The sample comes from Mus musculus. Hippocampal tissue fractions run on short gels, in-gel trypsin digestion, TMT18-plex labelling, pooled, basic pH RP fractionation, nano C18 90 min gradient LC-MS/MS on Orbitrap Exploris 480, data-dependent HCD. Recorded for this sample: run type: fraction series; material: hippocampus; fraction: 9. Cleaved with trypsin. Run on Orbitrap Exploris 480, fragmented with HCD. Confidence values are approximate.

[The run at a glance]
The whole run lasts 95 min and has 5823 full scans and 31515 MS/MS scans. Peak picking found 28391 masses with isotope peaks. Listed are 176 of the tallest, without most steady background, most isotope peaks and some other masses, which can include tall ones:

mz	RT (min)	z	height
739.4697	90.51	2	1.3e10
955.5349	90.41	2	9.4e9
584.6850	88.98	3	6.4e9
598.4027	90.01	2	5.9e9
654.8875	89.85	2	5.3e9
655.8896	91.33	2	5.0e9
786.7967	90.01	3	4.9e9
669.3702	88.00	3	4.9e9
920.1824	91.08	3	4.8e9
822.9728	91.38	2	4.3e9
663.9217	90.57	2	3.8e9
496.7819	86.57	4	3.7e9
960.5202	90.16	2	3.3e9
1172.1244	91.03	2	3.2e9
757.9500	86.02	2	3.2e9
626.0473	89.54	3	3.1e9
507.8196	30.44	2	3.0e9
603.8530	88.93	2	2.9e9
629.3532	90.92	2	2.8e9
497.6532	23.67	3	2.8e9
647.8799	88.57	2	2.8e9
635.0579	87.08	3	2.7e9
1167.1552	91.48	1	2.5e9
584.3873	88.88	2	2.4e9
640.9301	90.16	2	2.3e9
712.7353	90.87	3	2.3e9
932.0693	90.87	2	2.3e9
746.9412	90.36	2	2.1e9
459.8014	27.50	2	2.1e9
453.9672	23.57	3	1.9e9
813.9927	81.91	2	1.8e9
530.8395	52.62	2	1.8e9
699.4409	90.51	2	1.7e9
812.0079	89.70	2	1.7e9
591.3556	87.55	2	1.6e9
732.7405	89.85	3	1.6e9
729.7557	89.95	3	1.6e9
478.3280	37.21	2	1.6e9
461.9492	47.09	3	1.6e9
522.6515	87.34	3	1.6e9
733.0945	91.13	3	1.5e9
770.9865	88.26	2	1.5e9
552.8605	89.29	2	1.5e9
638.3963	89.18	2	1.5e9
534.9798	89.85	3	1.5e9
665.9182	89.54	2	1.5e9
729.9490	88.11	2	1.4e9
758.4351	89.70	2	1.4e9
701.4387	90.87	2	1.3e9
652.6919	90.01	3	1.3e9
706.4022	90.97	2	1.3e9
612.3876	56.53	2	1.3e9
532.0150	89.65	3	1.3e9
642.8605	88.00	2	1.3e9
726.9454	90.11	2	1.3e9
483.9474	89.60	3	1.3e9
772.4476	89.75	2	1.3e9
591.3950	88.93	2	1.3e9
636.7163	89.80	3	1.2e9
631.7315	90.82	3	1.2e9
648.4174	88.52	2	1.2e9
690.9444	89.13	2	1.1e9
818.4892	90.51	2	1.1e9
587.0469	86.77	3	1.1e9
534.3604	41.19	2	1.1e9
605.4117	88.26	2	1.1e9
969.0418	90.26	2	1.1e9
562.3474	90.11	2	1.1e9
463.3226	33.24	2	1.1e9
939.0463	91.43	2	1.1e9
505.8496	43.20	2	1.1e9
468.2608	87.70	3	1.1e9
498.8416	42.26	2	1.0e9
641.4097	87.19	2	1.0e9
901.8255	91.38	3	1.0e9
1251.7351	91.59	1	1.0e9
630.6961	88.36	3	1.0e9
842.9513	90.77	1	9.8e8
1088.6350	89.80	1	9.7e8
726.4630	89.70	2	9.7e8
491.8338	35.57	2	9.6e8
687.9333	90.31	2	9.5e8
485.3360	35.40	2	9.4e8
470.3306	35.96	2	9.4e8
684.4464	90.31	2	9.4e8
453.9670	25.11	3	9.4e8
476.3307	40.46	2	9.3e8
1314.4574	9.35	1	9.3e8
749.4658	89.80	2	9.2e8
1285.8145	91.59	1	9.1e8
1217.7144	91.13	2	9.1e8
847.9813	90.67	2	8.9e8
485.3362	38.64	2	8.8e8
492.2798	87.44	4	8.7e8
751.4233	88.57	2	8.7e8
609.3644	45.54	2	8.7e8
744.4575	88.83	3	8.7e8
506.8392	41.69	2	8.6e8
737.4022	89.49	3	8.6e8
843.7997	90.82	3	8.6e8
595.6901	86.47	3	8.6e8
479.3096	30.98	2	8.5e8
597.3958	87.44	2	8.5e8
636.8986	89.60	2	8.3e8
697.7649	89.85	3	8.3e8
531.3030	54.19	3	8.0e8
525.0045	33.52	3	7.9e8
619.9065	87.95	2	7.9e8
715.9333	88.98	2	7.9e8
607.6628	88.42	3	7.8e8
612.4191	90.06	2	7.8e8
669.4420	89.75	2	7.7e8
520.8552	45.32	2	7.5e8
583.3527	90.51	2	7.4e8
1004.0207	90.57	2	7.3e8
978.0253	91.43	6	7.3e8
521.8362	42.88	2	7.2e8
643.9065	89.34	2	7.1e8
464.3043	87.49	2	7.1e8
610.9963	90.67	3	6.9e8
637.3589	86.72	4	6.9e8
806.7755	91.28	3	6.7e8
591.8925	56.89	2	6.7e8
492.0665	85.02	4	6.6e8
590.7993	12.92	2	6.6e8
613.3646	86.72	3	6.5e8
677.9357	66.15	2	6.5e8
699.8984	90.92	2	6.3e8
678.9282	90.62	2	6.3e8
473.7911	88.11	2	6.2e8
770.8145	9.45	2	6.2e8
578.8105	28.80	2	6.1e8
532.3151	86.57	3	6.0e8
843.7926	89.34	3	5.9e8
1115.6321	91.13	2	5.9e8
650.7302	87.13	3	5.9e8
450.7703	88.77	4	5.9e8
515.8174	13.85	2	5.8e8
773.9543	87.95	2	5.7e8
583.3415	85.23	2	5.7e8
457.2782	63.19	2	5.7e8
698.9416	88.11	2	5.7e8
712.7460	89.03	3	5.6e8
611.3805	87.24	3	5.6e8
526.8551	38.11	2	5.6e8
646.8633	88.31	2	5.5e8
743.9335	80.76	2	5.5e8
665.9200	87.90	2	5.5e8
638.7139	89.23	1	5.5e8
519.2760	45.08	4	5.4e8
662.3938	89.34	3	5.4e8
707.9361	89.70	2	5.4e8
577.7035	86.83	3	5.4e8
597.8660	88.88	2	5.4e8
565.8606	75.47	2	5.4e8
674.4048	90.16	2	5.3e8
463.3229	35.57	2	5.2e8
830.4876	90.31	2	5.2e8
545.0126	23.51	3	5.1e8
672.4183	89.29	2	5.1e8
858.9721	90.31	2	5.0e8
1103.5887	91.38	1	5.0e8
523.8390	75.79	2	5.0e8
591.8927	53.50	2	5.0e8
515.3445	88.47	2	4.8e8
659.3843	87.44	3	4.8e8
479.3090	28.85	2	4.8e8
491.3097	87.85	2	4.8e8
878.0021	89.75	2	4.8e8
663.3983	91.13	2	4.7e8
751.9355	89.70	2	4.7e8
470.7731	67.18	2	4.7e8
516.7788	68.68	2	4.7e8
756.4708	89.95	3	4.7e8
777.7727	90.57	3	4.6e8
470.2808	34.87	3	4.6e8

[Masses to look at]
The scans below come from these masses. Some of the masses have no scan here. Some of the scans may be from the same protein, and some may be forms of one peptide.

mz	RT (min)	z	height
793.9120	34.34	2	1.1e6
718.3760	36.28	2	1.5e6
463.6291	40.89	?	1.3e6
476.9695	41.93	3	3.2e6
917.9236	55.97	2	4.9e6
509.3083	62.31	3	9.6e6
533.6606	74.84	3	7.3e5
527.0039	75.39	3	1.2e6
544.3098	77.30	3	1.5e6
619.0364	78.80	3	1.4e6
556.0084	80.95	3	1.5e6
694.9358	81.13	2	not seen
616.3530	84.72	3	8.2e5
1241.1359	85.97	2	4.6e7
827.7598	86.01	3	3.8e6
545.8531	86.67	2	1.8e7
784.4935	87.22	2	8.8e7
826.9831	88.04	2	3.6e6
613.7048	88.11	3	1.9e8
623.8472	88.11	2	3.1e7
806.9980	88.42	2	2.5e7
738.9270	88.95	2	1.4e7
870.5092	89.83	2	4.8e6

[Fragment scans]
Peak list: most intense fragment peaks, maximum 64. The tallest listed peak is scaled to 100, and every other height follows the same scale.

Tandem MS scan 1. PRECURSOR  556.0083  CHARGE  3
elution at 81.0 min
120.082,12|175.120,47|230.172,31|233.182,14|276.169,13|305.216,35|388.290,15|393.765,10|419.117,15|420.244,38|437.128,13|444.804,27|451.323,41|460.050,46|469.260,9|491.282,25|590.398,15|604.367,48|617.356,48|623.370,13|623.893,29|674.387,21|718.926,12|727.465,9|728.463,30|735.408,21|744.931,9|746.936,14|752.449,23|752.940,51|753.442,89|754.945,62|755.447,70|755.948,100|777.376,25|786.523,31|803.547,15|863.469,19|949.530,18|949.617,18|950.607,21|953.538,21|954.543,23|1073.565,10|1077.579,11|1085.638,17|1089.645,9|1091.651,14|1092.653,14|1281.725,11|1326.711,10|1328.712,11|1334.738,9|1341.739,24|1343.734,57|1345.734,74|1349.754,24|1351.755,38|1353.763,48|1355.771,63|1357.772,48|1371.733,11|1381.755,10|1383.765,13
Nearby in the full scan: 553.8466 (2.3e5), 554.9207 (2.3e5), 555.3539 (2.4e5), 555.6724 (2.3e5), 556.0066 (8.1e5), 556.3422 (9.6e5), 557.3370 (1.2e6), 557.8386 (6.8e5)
Fragment matches: y1 = 451.323 | y4 = 803.547 | y8++ = 623.893 | b1 = 420.244 | b2 = 491.282 | b3 = 604.367 | b4 = 735.408 | b5 = 863.469 | y2-NH3 = 590.398 | y4-NH3 = 786.523 | y4-NH3++ = 393.765 | intact tag = 305.216
Candidate peptides:
* (tmtpro)-DALMQPVRK(tmtpro), 0.99
Protein: Vacuolar protein sorting-associated protein 4B (Vps4b, P46467)

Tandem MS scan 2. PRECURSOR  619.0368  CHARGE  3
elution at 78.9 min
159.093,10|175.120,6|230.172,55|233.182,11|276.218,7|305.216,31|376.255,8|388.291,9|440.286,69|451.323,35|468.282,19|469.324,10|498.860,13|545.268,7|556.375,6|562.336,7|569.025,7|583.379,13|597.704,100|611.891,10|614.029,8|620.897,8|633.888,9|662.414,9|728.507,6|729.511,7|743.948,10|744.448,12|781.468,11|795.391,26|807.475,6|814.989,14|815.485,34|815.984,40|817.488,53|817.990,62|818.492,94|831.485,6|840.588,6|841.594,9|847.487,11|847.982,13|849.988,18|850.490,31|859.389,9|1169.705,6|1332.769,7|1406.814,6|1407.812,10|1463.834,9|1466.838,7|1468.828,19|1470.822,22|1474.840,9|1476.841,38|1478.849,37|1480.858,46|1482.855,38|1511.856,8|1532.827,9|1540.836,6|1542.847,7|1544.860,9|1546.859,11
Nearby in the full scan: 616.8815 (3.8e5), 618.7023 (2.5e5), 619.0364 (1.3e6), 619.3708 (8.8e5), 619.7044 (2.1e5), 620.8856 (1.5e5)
Fragment matches: y1 = 451.323 | y3++ = 498.860 | y4++ = 556.375 | y5++ = 620.897 | b1 = 468.282 | b4 = 859.389 | y5-H2O++ = 611.891 | b4-CH4SO = 795.391 | a1 = 440.286 | p-CH4SO+++ = 597.704 | intact tag = 305.216
Candidate peptides:
* (tmtpro)-YM(ox)EDLK(tmtpro)K(tmtpro), 0.90
Protein: Glucose 1,6-bisphosphate synthase (Pgm2l1, Q8CAA7)

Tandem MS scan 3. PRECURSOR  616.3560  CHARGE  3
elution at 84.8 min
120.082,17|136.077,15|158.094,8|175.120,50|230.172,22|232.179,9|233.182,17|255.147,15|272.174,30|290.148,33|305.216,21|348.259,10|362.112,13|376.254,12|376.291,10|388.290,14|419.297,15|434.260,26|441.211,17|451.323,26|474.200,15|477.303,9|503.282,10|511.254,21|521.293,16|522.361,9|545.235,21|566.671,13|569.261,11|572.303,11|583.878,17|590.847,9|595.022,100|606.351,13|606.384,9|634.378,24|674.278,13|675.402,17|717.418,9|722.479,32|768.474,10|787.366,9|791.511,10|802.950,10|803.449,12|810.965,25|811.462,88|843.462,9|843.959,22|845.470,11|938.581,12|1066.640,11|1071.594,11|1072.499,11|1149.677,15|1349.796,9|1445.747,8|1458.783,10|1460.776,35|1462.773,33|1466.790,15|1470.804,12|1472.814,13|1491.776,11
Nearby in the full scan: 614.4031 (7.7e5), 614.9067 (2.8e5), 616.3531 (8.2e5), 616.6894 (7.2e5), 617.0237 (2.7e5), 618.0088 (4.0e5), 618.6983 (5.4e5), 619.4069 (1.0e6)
Fragment matches: y1 = 175.120 | y2 = 272.174 | y4 = 791.511 | y5 = 938.581 | y6 = 1066.640 | b1 = 434.260 | b2 = 521.293 | b3 = 634.378 | y1-NH3 = 158.094 | y2-NH3 = 255.147 | y7-CH4SO = 1149.677 | y9-CH4SO = 1349.796 | b2-H2O = 503.282 | b4-CH4SO = 717.418 | b5-CH4SO = 845.470 | a3 = 606.384 | p-CH4SO+++ = 595.022 | immonium F = 120.082 | intact tag = 305.216
Candidate peptides:
* (tmtpro)-ESLM(ox)QFSK(tmtpro)PR, 0.99
Protein: Regulator of nonsense transcripts 1 (Upf1, Q9EPU0)

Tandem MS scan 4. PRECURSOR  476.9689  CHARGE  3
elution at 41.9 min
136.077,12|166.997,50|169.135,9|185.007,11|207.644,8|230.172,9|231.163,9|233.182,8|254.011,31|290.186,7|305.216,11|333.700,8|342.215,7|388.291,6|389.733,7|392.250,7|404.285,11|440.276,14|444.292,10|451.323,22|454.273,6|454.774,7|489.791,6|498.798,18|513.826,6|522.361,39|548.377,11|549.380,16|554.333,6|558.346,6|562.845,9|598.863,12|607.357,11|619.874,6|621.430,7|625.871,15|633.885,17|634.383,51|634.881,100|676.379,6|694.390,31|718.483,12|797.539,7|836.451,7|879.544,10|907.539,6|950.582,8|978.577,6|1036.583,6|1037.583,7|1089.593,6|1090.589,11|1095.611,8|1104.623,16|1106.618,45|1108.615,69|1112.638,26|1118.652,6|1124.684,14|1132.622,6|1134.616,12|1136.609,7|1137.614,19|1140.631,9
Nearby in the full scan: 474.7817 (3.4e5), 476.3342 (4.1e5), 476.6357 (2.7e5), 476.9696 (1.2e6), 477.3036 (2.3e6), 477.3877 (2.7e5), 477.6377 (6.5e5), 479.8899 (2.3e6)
Fragment matches: y1 = 451.323 | y2 = 522.361 | y3 = 621.430 | y4 = 718.483 | b1++ = 231.163 | b5 = 907.539 | b5++ = 454.273 | b6 = 978.577 | b6++ = 489.791 | b2-NH3 = 607.357 | b3-NH3 = 694.390 | a5 = 879.544 | a6 = 950.582 | immonium Y = 136.077 | intact tag = 305.216
Candidate peptides:
* (tmtpro)-RYSPVAK(tmtpro), 0.99
Protein: Disks large homolog 4 (Dlg4, Q62108)

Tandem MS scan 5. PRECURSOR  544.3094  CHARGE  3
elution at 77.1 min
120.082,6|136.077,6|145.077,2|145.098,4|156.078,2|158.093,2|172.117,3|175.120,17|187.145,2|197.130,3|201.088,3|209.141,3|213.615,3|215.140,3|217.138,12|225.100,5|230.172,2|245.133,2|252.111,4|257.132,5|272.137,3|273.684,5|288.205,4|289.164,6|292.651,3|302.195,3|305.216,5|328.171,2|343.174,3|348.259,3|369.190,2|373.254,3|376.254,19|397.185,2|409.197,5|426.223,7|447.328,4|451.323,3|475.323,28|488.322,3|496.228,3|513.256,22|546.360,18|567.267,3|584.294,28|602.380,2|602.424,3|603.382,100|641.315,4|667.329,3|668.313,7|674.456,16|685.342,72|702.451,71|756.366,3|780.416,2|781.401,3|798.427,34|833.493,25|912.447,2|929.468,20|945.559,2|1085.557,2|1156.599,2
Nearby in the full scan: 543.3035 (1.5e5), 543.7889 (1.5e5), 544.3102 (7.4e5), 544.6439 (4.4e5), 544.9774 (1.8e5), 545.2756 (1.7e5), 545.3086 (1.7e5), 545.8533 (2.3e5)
Fragment matches: y1 = 175.120 | y2 = 289.164 | y3 = 426.223 | y3++ = 213.615 | y4 = 513.256 | y4++ = 257.132 | y5 = 584.294 | y5++ = 292.651 | y6 = 685.342 | y6++ = 343.174 | y7 = 798.427 | y8 = 929.468 | y10 = 1085.557 | y11 = 1156.599 | b1 = 376.254 | b2 = 475.323 | b3 = 546.360 | b4 = 603.382 | b5 = 702.451 | b6 = 833.493 | y1-NH3 = 158.093 | y2-NH3 = 272.137 | y3-NH3 = 409.197 | y4-NH3 = 496.228 | y5-NH3 = 567.267 | y6-H2O = 667.329 | y6-NH3 = 668.313 | y7-H2O = 780.416 | y7-NH3 = 781.401 | y8-NH3 = 912.447 | a1 = 348.259 | a2 = 447.328 | a5 = 674.456 | internal-IT-CO = 187.145 | internal-IT-H2O = 197.130 | internal-IT = 215.140 | internal-MI-CO = 217.138 | internal-SH = 225.100 | internal-MI = 245.133 | internal-HN = 252.111 | internal-TASH = 397.185 | intact tag = 305.216
Candidate peptides:
* (tmtpro)-AVAGVMITASHNR, 0.99
Protein: Glucose 1,6-bisphosphate synthase (Pgm2l1, Q8CAA7)

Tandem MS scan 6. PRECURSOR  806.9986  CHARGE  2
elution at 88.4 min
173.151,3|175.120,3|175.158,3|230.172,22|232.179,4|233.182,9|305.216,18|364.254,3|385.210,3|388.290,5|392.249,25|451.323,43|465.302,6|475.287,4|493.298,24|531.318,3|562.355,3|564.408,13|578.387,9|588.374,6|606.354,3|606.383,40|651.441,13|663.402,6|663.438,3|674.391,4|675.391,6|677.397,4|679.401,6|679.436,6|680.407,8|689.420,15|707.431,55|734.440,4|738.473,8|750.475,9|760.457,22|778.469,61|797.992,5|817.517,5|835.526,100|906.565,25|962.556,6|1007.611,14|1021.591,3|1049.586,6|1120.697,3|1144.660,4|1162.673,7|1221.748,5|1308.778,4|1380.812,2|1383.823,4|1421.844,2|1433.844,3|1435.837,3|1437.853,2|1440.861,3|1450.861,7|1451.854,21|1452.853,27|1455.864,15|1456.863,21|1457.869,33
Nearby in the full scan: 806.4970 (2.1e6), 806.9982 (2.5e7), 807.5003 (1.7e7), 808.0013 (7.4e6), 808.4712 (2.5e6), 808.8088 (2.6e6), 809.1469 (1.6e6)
Fragment matches: y1 = 451.323 | y2 = 564.408 | y3 = 651.441 | y4 = 738.473 | y5 = 835.526 | y6 = 906.565 | y7 = 1007.611 | y8 = 1120.697 | y9 = 1221.748 | b1 = 392.249 | b2 = 493.298 | b3 = 606.383 | b4 = 707.431 | b5 = 778.469 | b7 = 962.556 | b8 = 1049.586 | b9 = 1162.673 | y5-H2O = 817.517 | b2-H2O = 475.287 | b3-H2O = 588.374 | b4-H2O = 689.420 | b5-H2O = 760.457 | b9-H2O = 1144.660 | a1 = 364.254 | a2 = 465.302 | a3 = 578.387 | a4 = 679.436 | a5 = 750.475 | a8 = 1021.591 | p-H2O++ = 797.992 | internal-PSSL = 385.210 | intact tag = 305.216
Candidate peptides:
* (tmtpro)-STLTAPSSLK(tmtpro), 0.99
Protein: SEC24 homolog B, COPII coat complex component (Sec24b, Q80ZX0)

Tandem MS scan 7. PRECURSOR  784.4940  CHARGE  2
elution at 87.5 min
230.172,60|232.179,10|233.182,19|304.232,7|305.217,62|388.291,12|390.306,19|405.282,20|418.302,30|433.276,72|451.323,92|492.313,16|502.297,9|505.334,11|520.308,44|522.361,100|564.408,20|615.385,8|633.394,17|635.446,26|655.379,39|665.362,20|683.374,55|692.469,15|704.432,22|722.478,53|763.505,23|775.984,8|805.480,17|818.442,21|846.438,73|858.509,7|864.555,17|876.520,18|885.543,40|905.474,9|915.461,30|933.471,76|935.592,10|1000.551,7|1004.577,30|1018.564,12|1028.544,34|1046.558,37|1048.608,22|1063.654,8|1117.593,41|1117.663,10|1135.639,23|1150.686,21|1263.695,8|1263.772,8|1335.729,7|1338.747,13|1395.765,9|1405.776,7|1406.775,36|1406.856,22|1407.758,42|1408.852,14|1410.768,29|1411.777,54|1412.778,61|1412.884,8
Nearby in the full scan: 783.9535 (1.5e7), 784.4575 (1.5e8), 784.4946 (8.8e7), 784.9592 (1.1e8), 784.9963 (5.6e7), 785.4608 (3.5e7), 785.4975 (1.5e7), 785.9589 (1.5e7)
Fragment matches: y1 = 451.323 | y2 = 564.408 | y3 = 692.469 | y4 = 763.505 | y5 = 864.555 | y6 = 935.592 | y7 = 1063.654 | y8 = 1150.686 | b1 = 418.302 | b2 = 505.334 | b3 = 633.394 | b4 = 704.432 | b5 = 805.480 | b6 = 876.520 | b7 = 1004.577 | b8 = 1117.663 | b3-H2O = 615.385 | b6-H2O = 858.509 | a1 = 390.306 | p-NH3++ = 775.984 | intact tag = 305.217
Candidate peptides:
* (tmtpro)-ISQATAQIK(tmtpro), 0.99
Protein: Syntaxin-12 (Stx12, Q9ER00)
Probable second peptide in the scan: (tmtpro)-QSYYSIAK(tmtpro), charge 2, m/z 784.45; its peaks: b2 = 520.308 | y2 = 522.361 | y3 = 635.446 | b3 = 683.374 | y4 = 722.478 | b4 = 846.438 | y5 = 885.543 | b5 = 933.471 | b6 = 1046.558 | y6 = 1048.608 | b7 = 1117.593 | y7 = 1135.639

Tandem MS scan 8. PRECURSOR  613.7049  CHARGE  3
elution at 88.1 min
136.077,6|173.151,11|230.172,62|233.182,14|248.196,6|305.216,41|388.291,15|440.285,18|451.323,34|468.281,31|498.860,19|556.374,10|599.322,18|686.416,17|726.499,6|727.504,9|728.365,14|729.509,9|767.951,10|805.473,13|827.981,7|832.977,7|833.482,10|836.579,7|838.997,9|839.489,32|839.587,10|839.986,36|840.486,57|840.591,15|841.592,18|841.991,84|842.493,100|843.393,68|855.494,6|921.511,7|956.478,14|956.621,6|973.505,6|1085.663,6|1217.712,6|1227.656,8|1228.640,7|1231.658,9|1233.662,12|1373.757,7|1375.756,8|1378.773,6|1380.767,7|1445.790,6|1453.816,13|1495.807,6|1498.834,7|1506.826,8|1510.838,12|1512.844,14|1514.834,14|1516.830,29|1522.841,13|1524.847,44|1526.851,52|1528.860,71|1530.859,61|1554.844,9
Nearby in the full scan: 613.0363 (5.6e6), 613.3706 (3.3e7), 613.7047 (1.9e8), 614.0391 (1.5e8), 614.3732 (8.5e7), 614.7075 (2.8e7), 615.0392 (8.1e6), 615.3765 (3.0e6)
Compared with scan 2, this peptide measures about 16.00 Da lighter. The peaks in common include scan 2's b1, y1, y3++ and y4++. Shifted by that mass: scan 2's b4 to 843.393.
Fragment matches: y1 = 451.323 | y3++ = 498.860 | y4++ = 556.374 | y6++ = 686.416 | b1 = 468.281 | b2 = 599.322 | b3 = 728.365 | b4 = 843.393 | b5 = 956.478 | a1 = 440.285 | immonium Y = 136.077 | intact tag = 305.216
Candidate peptides:
* (tmtpro)-YMEDLK(tmtpro)K(tmtpro), 0.99
Protein: Glucose 1,6-bisphosphate synthase (Pgm2l1, Q8CAA7)

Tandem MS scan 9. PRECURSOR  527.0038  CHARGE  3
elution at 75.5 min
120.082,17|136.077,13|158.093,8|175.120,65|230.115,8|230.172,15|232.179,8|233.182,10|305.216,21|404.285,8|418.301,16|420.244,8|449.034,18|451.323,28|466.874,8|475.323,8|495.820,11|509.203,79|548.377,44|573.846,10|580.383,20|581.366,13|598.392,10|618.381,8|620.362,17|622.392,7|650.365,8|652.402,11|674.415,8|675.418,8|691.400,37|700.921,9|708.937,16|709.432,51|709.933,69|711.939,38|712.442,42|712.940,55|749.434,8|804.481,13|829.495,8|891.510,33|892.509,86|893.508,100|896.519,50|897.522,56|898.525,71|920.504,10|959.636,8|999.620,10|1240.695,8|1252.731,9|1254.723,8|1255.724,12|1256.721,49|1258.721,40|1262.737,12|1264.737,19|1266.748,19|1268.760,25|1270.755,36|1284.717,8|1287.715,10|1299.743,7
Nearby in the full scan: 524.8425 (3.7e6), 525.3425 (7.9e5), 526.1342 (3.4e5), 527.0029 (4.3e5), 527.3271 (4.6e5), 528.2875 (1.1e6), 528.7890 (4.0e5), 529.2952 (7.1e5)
Fragment matches: y1 = 451.323 | y2 = 548.377 | y6 = 959.636 | y8++ = 580.383 | b1 = 420.244 | b3 = 620.362 | b4 = 691.400 | b5 = 804.481 | intact tag = 305.216
Candidate peptides:
* (tmtpro)-DSLALARPK(tmtpro), 0.90
Protein: Sortilin-related receptor (Sorl1, O88307)

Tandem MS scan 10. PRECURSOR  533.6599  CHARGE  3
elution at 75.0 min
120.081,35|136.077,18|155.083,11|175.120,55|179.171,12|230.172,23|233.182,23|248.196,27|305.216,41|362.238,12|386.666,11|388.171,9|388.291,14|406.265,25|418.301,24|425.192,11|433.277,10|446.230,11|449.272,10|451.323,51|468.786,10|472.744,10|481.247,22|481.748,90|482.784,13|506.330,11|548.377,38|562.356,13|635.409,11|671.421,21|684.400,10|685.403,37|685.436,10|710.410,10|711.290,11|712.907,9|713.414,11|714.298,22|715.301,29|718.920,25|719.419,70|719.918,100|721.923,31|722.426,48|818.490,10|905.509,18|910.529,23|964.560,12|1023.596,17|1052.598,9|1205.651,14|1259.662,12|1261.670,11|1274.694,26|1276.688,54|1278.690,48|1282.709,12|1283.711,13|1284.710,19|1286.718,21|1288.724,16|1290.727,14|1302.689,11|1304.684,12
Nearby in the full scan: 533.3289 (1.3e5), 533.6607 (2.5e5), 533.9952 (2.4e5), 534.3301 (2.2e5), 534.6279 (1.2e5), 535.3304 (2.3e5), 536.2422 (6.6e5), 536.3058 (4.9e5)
Fragment matches: y1 = 451.323 | y2 = 548.377 | y3 = 635.409 | b1 = 418.301 | b5 = 964.560 | b5++ = 482.784 | b3-NH3 = 671.421 | b4-NH3 = 818.490 | immonium F = 120.081 | intact tag = 305.216
Candidate peptides:
* (tmtpro)-IRNFESPK(tmtpro), 0.90
Protein: Glucose 1,6-bisphosphate synthase (Pgm2l1, Q8CAA7)

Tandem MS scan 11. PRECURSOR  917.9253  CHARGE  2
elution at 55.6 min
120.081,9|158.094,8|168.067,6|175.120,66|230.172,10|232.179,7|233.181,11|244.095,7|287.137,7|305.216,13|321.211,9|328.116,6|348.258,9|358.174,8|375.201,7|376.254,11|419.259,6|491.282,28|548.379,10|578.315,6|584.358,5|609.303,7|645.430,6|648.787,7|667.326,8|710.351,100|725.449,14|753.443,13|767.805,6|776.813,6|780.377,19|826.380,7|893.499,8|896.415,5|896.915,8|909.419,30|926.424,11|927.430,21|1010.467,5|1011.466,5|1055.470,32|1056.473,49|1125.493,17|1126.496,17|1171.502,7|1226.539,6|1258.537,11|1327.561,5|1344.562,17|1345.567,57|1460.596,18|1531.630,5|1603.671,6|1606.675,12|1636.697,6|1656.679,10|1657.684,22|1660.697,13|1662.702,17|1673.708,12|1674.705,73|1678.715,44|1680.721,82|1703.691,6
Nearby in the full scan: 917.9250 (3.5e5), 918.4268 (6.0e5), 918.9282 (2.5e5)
Fragment matches: y1 = 175.120 | y3 = 375.201 | y5 = 609.303 | y6 = 710.351 | y8 = 926.424 | y9 = 1055.470 | y12 = 1344.562 | b1 = 376.254 | b2 = 491.282 | b3 = 578.315 | b5 = 780.377 | b6 = 909.419 | b7 = 1010.467 | b8 = 1125.493 | b9 = 1226.539 | y1-NH3 = 158.094 | y2-NH3 = 287.137 | y3-NH3 = 358.174 | a1 = 348.258 | immonium F = 120.081 | intact tag = 305.216 | b7 isotope = 1011.466 | b8 isotope = 1126.496
Candidate peptides:
* (tmtpro)-ADSSDETDTSFAER, 0.99
Protein: Erythrocyte membrane protein band 4.1 like 1 (Epb41l1, E9PV14)

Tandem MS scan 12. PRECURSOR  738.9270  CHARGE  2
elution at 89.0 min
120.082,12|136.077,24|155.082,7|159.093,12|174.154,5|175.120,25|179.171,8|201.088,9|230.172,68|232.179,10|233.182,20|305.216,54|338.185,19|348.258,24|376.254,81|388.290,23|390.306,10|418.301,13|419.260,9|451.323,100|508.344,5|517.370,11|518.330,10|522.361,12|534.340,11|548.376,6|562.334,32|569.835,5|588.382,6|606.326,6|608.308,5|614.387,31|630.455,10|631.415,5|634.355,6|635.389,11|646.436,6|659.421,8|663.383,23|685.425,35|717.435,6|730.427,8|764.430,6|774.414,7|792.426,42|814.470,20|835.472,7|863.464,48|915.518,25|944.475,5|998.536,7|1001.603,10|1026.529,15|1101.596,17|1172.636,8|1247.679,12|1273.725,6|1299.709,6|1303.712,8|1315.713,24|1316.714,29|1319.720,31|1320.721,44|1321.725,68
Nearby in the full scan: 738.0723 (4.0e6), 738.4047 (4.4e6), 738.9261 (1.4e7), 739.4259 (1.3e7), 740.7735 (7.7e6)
Fragment matches: y1 = 451.323 | y2 = 614.387 | y3 = 685.425 | y4 = 814.470 | y5 = 915.518 | y6 = 1101.596 | b1 = 376.254 | b2 = 562.334 | b3 = 663.383 | b4 = 792.426 | b5 = 863.464 | b6 = 1026.529 | b4-H2O = 774.414 | a1 = 348.258 | a2 = 534.340 | a3 = 635.389 | a4 = 764.430 | a5 = 835.472 | a6 = 998.536 | internal-EA = 201.088 | immonium Y = 136.077 | immonium W = 159.093 | intact tag = 305.216
Candidate peptides:
* (tmtpro)-AWTEAYK(tmtpro), 0.99
Protein: BMP/retinoic acid-inducible neural-specific protein 1 (Brinp1, Q920P3)

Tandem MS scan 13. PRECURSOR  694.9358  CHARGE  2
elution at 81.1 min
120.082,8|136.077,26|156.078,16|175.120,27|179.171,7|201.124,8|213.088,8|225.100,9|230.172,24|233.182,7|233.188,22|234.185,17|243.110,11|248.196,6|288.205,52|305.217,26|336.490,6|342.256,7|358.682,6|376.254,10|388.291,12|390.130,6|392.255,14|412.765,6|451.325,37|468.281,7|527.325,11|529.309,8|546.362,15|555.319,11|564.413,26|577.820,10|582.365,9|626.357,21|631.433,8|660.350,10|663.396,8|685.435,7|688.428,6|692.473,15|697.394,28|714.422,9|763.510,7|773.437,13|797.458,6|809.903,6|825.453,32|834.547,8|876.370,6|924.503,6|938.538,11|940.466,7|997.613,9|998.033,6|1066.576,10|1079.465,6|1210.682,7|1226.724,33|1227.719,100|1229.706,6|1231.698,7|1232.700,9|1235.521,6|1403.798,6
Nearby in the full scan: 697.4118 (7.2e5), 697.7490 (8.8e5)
Fragment matches: y1 = 451.325 | y2 = 564.413 | y3 = 692.473 | y4 = 763.510 | y6 = 997.613 | b2 = 529.309 | b3 = 626.357 | b4 = 697.394 | b5 = 825.453 | b6 = 938.538 | a5 = 797.458 | intact tag = 305.217
Candidate peptides:
* (tmtpro)-SHPAQLK(tmtpro), 0.98
Protein: E3 ubiquitin-protein ligase MYCBP2 (Mycbp2, Q7TPH6)

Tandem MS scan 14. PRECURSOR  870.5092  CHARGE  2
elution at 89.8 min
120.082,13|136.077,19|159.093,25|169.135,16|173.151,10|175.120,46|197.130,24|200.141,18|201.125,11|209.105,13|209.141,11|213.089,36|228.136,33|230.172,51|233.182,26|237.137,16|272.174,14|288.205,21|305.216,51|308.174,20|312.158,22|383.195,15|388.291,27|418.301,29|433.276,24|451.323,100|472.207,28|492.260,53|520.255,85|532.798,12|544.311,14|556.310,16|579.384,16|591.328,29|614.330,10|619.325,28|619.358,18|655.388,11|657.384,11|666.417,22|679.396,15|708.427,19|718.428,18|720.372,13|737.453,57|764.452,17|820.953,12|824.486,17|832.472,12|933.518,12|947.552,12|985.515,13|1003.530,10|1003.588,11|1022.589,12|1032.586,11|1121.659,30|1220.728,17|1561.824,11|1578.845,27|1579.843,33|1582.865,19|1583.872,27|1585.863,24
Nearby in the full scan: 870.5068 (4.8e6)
Fragment matches: y1 = 451.323 | y4 = 708.427 | y7 = 1022.589 | y8 = 1121.659 | b1 = 433.276 | b2 = 619.358 | b3 = 718.428 | b4 = 832.472 | b5 = 933.518 | b6 = 1032.586 | immonium W = 159.093 | intact tag = 305.216
Candidate peptides:
* (tmtpro)-QWVNTVAGEK(tmtpro), 0.99
Protein: Haptoglobin (Hp, Q61646)

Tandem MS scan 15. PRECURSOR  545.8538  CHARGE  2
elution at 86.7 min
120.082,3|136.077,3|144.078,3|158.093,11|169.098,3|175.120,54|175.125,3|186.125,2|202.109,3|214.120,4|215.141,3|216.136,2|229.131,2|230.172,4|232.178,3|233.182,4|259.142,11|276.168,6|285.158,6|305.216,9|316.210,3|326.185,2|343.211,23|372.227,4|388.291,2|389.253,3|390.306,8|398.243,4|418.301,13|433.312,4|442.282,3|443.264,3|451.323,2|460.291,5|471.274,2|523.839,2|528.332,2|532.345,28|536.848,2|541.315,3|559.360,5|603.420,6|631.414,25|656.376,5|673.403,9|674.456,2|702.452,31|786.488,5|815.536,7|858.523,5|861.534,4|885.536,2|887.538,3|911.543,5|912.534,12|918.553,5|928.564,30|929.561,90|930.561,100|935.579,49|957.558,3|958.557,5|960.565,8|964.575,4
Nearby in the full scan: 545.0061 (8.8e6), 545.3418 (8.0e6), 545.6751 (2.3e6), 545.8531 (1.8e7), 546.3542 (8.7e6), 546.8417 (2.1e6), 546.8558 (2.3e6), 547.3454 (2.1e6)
Fragment matches: y1 = 175.120 | y2 = 276.168 | y3 = 389.253 | y4 = 460.291 | y5 = 559.360 | y6 = 673.403 | b1 = 418.301 | b2 = 532.345 | b3 = 631.414 | b4 = 702.452 | b5 = 815.536 | y1-NH3 = 158.093 | y2-NH3 = 259.142 | y3-NH3 = 372.227 | y4-H2O = 442.282 | y4-NH3 = 443.264 | y6-NH3 = 656.376 | a1 = 390.306 | a3 = 603.420 | a4 = 674.456 | p-H2O++ = 536.848 | internal-NVA = 285.158 | internal-NVAL = 398.243 | intact tag = 305.216
Candidate peptides:
* (tmtpro)-LNVALTR, 0.99
Protein: Regulator of nonsense transcripts 1 (Upf1, Q9EPU0) (or a close relative)

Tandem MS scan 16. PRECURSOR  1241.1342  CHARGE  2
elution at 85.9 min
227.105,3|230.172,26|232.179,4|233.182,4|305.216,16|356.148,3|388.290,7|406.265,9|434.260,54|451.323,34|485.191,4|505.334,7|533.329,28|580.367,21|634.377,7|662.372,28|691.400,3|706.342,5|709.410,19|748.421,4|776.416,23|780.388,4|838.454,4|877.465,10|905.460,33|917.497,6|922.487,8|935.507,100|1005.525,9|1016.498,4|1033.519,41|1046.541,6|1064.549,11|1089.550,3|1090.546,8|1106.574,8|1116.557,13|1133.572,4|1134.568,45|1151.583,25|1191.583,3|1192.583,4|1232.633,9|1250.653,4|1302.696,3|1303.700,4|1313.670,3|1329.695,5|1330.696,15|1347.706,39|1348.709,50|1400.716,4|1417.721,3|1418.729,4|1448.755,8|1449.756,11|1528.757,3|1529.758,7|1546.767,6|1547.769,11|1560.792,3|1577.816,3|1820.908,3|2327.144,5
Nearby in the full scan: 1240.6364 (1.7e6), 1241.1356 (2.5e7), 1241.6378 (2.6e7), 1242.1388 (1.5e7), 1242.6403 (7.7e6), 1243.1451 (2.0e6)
Fragment matches: y1 = 451.323 | y2 = 580.367 | y3 = 709.410 | y4 = 838.454 | y5 = 935.507 | y6 = 1064.549 | y7 = 1151.583 | y8 = 1250.653 | y9 = 1347.706 | y10 = 1448.755 | b1 = 434.260 | b2 = 533.329 | b3 = 662.372 | b4 = 776.416 | b5 = 905.460 | b6 = 1033.519 | b7 = 1134.568 | b9 = 1330.696 | b10 = 1417.721 | b11 = 1546.767 | y3-H2O = 691.400 | y5-H2O = 917.497 | y6-H2O = 1046.541 | y7-H2O = 1133.572 | y9-H2O = 1329.695 | b6-NH3 = 1016.498 | b7-H2O = 1116.557 | b9-NH3 = 1313.670 | b11-H2O = 1528.757 | a1 = 406.265 | a2 = 505.334 | a3 = 634.377 | a4 = 748.421 | a5 = 877.465 | a6 = 1005.525 | a7 = 1106.574 | a9 = 1302.696 | p-NH3++ = 1232.633 | internal-EP = 227.105 | internal-EPE = 356.148 | internal-EPEE = 485.191 | intact tag = 305.216 | a9 isotope = 1303.700 | y9 isotope = 1348.709 | b10 isotope = 1418.729 | y10 isotope = 1449.756 | b11 isotope = 1547.769
Candidate peptides:
* (tmtpro)-EVENEQTPVSEPEEEK(tmtpro), 0.99
Protein: Band 4.1-like protein 2 (Epb41l2, O70318)

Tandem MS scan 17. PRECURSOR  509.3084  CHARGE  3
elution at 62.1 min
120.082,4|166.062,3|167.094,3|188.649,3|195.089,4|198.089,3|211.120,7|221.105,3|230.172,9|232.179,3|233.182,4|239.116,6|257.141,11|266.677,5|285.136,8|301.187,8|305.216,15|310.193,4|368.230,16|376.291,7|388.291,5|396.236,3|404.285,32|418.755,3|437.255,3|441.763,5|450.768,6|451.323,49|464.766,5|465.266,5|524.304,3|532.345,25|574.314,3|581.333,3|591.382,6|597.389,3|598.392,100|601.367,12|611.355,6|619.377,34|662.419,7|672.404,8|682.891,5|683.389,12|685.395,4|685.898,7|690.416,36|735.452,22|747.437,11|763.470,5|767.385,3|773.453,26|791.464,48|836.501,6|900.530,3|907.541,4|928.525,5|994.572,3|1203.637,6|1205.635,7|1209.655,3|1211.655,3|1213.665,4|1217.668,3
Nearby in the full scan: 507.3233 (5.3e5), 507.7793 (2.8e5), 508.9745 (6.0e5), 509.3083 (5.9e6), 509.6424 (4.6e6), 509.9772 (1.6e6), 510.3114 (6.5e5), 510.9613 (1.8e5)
Fragment matches: y1 = 451.323 | y2 = 598.392 | y3 = 735.452 | y3++ = 368.230 | y4 = 836.501 | y4++ = 418.755 | y5 = 907.541 | y6 = 994.572 | b1 = 404.285 | b2 = 532.345 | b3 = 619.377 | b4 = 690.416 | b5 = 791.464 | b6 = 928.525 | b6++ = 464.766 | b3-H2O = 601.367 | b4-H2O = 672.404 | b5-H2O = 773.453 | a1 = 376.291 | a3 = 591.382 | a4 = 662.419 | a5 = 763.470 | a6 = 900.530 | internal-TH-CO = 211.120 | internal-TH-H2O = 221.105 | internal-TH = 239.116 | internal-HF-CO = 257.141 | internal-HF = 285.136 | immonium F = 120.082 | intact tag = 305.216 | b6++ isotope = 465.266
Candidate peptides:
* (tmtpro)-VQSATHFK(tmtpro), 0.99
Protein: Vacuolar protein sorting-associated protein 4B (Vps4b, P46467) (or a close relative)

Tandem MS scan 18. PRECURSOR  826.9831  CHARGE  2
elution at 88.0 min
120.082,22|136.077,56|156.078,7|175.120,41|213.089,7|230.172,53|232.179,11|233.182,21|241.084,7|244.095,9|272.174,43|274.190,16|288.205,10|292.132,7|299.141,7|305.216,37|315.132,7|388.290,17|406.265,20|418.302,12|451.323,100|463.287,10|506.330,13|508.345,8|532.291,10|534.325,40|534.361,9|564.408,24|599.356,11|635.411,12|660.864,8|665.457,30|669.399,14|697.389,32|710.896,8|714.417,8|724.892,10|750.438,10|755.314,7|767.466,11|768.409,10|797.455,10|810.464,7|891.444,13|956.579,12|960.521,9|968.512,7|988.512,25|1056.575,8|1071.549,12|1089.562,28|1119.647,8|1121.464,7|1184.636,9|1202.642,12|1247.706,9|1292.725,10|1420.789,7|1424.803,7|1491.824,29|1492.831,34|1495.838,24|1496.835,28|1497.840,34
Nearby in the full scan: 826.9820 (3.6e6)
Fragment matches: y1 = 451.323 | y2 = 564.408 | y3 = 665.457 | y5 = 956.579 | y6 = 1119.647 | y8 = 1247.706 | b1 = 406.265 | b2 = 463.287 | b3 = 534.325 | b4 = 697.389 | b6 = 988.512 | b7 = 1089.562 | b8 = 1202.642 | b7-H2O = 1071.549 | b8-H2O = 1184.636 | a3 = 506.330 | a6 = 960.521 | internal-GAY = 292.132 | immonium Y = 136.077 | intact tag = 305.216
Candidate peptides:
* (tmtpro)-TGAYQYTIK(tmtpro), 0.99
Protein: Nuclear pore membrane glycoprotein 210 (Nup210, Q9QY81)

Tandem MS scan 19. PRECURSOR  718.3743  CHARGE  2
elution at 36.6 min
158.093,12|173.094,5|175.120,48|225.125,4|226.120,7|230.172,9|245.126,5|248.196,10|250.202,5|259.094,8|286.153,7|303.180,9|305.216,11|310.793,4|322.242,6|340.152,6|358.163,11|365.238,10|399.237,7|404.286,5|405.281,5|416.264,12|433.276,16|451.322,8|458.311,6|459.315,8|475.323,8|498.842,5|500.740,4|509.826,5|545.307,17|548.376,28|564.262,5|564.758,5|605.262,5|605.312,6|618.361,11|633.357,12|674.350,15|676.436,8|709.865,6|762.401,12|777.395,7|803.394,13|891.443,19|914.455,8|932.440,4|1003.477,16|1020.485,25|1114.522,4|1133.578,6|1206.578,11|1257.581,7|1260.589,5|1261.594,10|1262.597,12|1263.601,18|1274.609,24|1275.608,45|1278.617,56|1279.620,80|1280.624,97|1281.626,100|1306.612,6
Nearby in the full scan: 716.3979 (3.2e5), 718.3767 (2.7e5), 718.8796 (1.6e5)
Fragment matches: y1 = 175.120 | y2 = 303.180 | y3 = 416.264 | y4 = 545.307 | y5 = 674.350 | y6 = 803.394 | y7 = 932.440 | y8 = 1003.477 | b1 = 433.276 | b3 = 633.357 | b4 = 762.401 | b5 = 891.443 | b6 = 1020.485 | b7 = 1133.578 | y1-NH3 = 158.093 | y2-NH3 = 286.153 | y3-NH3 = 399.237 | a1 = 405.281 | p-NH3++ = 709.865 | intact tag = 305.216
Candidate peptides:
* (tmtpro)-QAEEEELQR, 0.99
Protein: Rabenosyn-5 (Rbsn, Q80Y56)

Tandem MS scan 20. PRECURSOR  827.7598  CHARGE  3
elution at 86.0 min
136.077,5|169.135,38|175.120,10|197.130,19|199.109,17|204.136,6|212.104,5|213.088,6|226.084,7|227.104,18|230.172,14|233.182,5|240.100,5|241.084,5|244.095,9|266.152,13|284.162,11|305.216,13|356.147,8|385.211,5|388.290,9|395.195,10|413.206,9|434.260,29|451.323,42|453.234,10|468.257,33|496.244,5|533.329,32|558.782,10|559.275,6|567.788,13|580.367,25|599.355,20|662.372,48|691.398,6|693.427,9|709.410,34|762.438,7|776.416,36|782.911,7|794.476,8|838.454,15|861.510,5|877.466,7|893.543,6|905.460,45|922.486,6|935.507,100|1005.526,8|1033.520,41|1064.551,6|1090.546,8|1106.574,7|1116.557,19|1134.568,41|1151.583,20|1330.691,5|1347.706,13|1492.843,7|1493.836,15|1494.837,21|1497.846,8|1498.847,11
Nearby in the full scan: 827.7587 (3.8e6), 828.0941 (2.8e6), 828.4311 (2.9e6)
Same neutral mass as scan 16, at another charge and at about the same time. Shared peaks include that scan's y1, y2, y3, y4, y5, y6, y7 and y9.
Fragment matches: y1 = 451.323 | y2 = 580.367 | y3 = 709.410 | y4 = 838.454 | y5 = 935.507 | y5++ = 468.257 | y6 = 1064.551 | y7 = 1151.583 | y9 = 1347.706 | b1 = 434.260 | b2 = 533.329 | b3 = 662.372 | b4 = 776.416 | b5 = 905.460 | b6 = 1033.520 | b7 = 1134.568 | b9 = 1330.691 | y3-H2O = 691.398 | y7-NH3++ = 567.788 | b7-H2O = 1116.557 | a5 = 877.466 | a6 = 1005.526 | a7 = 1106.574 | internal-PV-CO = 169.135 | internal-PV = 197.130 | internal-TP = 199.109 | internal-EN-H2O = 226.084 | internal-EP = 227.104 | internal-EN = 244.095 | internal-PVS-H2O = 266.152 | internal-PVS = 284.162 | internal-EPE = 356.147 | internal-TPVS = 385.211 | internal-PVSE = 413.206 | intact tag = 305.216
Candidate peptides:
* (tmtpro)-EVENEQTPVSEPEEEK(tmtpro), 0.99
Protein: Band 4.1-like protein 2 (Epb41l2, O70318)

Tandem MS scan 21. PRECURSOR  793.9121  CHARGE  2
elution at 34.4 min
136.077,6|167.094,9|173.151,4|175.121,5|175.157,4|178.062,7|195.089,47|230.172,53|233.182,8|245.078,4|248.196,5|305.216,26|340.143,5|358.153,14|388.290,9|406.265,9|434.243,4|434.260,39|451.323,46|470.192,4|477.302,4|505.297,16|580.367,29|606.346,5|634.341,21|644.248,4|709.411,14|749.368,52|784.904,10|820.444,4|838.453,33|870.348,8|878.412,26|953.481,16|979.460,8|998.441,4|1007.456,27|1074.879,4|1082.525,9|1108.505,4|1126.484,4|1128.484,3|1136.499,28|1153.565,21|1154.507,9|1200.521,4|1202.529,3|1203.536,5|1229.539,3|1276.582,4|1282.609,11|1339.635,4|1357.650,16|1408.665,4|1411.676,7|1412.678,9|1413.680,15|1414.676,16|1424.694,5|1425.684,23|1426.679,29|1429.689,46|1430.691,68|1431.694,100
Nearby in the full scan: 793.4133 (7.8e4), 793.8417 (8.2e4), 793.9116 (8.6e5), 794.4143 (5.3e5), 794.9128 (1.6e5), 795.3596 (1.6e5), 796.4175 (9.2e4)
Fragment matches: y1 = 451.323 | y2 = 580.367 | y3 = 709.411 | y4 = 838.453 | y5 = 953.481 | y6 = 1082.525 | y7 = 1153.565 | b1 = 434.260 | b2 = 505.297 | b3 = 634.341 | b4 = 749.368 | b5 = 878.412 | b6 = 1007.456 | b7 = 1136.499 | y4-H2O = 820.444 | a1 = 406.265 | a2 = 477.302 | a3 = 606.346 | a6 = 979.460 | a7 = 1108.505 | p-H2O++ = 784.904 | intact tag = 305.216
Candidate peptides:
* (tmtpro)-EAEDEEEK(tmtpro), 0.99
Protein: Translational activator of cytochrome c oxidase 1 (Taco1, Q8K0Z7)

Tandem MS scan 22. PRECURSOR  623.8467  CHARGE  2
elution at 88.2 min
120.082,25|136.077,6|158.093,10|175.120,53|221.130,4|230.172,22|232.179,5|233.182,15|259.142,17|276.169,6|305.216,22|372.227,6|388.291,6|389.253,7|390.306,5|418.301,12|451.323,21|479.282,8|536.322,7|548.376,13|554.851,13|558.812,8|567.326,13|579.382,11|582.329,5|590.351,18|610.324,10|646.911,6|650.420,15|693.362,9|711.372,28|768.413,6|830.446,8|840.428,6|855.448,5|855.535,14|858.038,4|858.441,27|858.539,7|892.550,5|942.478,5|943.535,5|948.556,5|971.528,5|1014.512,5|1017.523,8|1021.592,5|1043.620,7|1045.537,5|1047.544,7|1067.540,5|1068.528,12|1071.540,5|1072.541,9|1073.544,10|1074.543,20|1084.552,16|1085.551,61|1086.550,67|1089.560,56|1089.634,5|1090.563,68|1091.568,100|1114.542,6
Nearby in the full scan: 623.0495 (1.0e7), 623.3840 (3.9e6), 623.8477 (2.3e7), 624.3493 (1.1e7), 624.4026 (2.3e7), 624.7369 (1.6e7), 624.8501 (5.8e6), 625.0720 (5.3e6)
Fragment matches: y1 = 175.120 | y2 = 276.169 | y3 = 389.253 | y4 = 536.322 | y6 = 768.413 | y7 = 855.448 | b2 = 479.282 | b3 = 610.324 | b4 = 711.372 | b5 = 858.441 | b6 = 971.528 | y1-NH3 = 158.093 | y2-NH3 = 259.142 | y3-NH3 = 372.227 | b4-H2O = 693.362 | b5-H2O = 840.428 | a3 = 582.329 | a5 = 830.446 | a6 = 943.535 | immonium F = 120.082 | intact tag = 305.216
Candidate peptides:
* (tmtpro)-SSMTFLTR, 0.99
Protein: RNA-splicing ligase RtcB homolog (Rtcb, Q99LF4)

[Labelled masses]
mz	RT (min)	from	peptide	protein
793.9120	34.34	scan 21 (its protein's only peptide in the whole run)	(tmtpro)-EAEDEEEK(tmtpro)	Taco1 (rests on one peptide)
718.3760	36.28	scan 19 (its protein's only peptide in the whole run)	(tmtpro)-QAEEEELQR	Rbsn (rests on one peptide)
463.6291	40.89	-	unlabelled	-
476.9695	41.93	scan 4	(tmtpro)-RYSPVAK(tmtpro)	Dlg4
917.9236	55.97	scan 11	(tmtpro)-ADSSDETDTSFAER	Epb41l1
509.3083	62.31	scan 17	(tmtpro)-VQSATHFK(tmtpro)	Vps4b (or a close relative)
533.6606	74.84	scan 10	(tmtpro)-IRNFESPK(tmtpro)	Pgm2l1
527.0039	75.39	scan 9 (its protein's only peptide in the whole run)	(tmtpro)-DSLALARPK(tmtpro)	Sorl1 (rests on one peptide)
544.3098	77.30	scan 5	(tmtpro)-AVAGVMITASHNR	Pgm2l1
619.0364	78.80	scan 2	(tmtpro)-YM(ox)EDLK(tmtpro)K(tmtpro)	Pgm2l1
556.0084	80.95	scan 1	(tmtpro)-DALMQPVRK(tmtpro)	Vps4b
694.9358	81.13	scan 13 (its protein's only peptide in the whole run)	(tmtpro)-SHPAQLK(tmtpro)	Mycbp2 (rests on one peptide)
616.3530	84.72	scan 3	(tmtpro)-ESLM(ox)QFSK(tmtpro)PR	Upf1
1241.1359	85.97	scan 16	(tmtpro)-EVENEQTPVSEPEEEK(tmtpro)	Epb41l2
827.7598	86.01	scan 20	(tmtpro)-EVENEQTPVSEPEEEK(tmtpro)	Epb41l2
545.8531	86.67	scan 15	(tmtpro)-LNVALTR	Upf1 (or a close relative)
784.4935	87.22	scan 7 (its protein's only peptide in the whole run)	(tmtpro)-ISQATAQIK(tmtpro)	Stx12 (rests on one peptide)
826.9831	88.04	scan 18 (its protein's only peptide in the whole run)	(tmtpro)-TGAYQYTIK(tmtpro)	Nup210 (rests on one peptide)
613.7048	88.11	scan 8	(tmtpro)-YMEDLK(tmtpro)K(tmtpro)	Pgm2l1
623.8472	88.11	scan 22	(tmtpro)-SSMTFLTR	Rtcb
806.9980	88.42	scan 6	(tmtpro)-STLTAPSSLK(tmtpro)	Sec24b
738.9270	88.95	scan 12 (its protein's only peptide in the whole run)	(tmtpro)-AWTEAYK(tmtpro)	Brinp1 (rests on one peptide)
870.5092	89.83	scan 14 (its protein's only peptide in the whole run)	(tmtpro)-QWVNTVAGEK(tmtpro)	Hp (rests on one peptide)

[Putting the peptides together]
- Scans 1 and 17: 2 peptides of Vacuolar protein sorting-associated protein 4B (Vps4b, P46467). These scans cover residues 347-363 of its 444 residues. 1 of the peptides could also come from a close relative.
- Scans 2, 5, 8 and 10: 3 peptides of Glucose 1,6-bisphosphate synthase (Pgm2l1, Q8CAA7). These scans cover residues 166-178, 239-245 and 506-513 of its 621 residues.
- Scans 3 and 15: 2 peptides of Regulator of nonsense transcripts 1 (Upf1, Q9EPU0). These scans cover residues 865-871 and 914-923 of its 1124 residues. 1 of the peptides could also come from a close relative.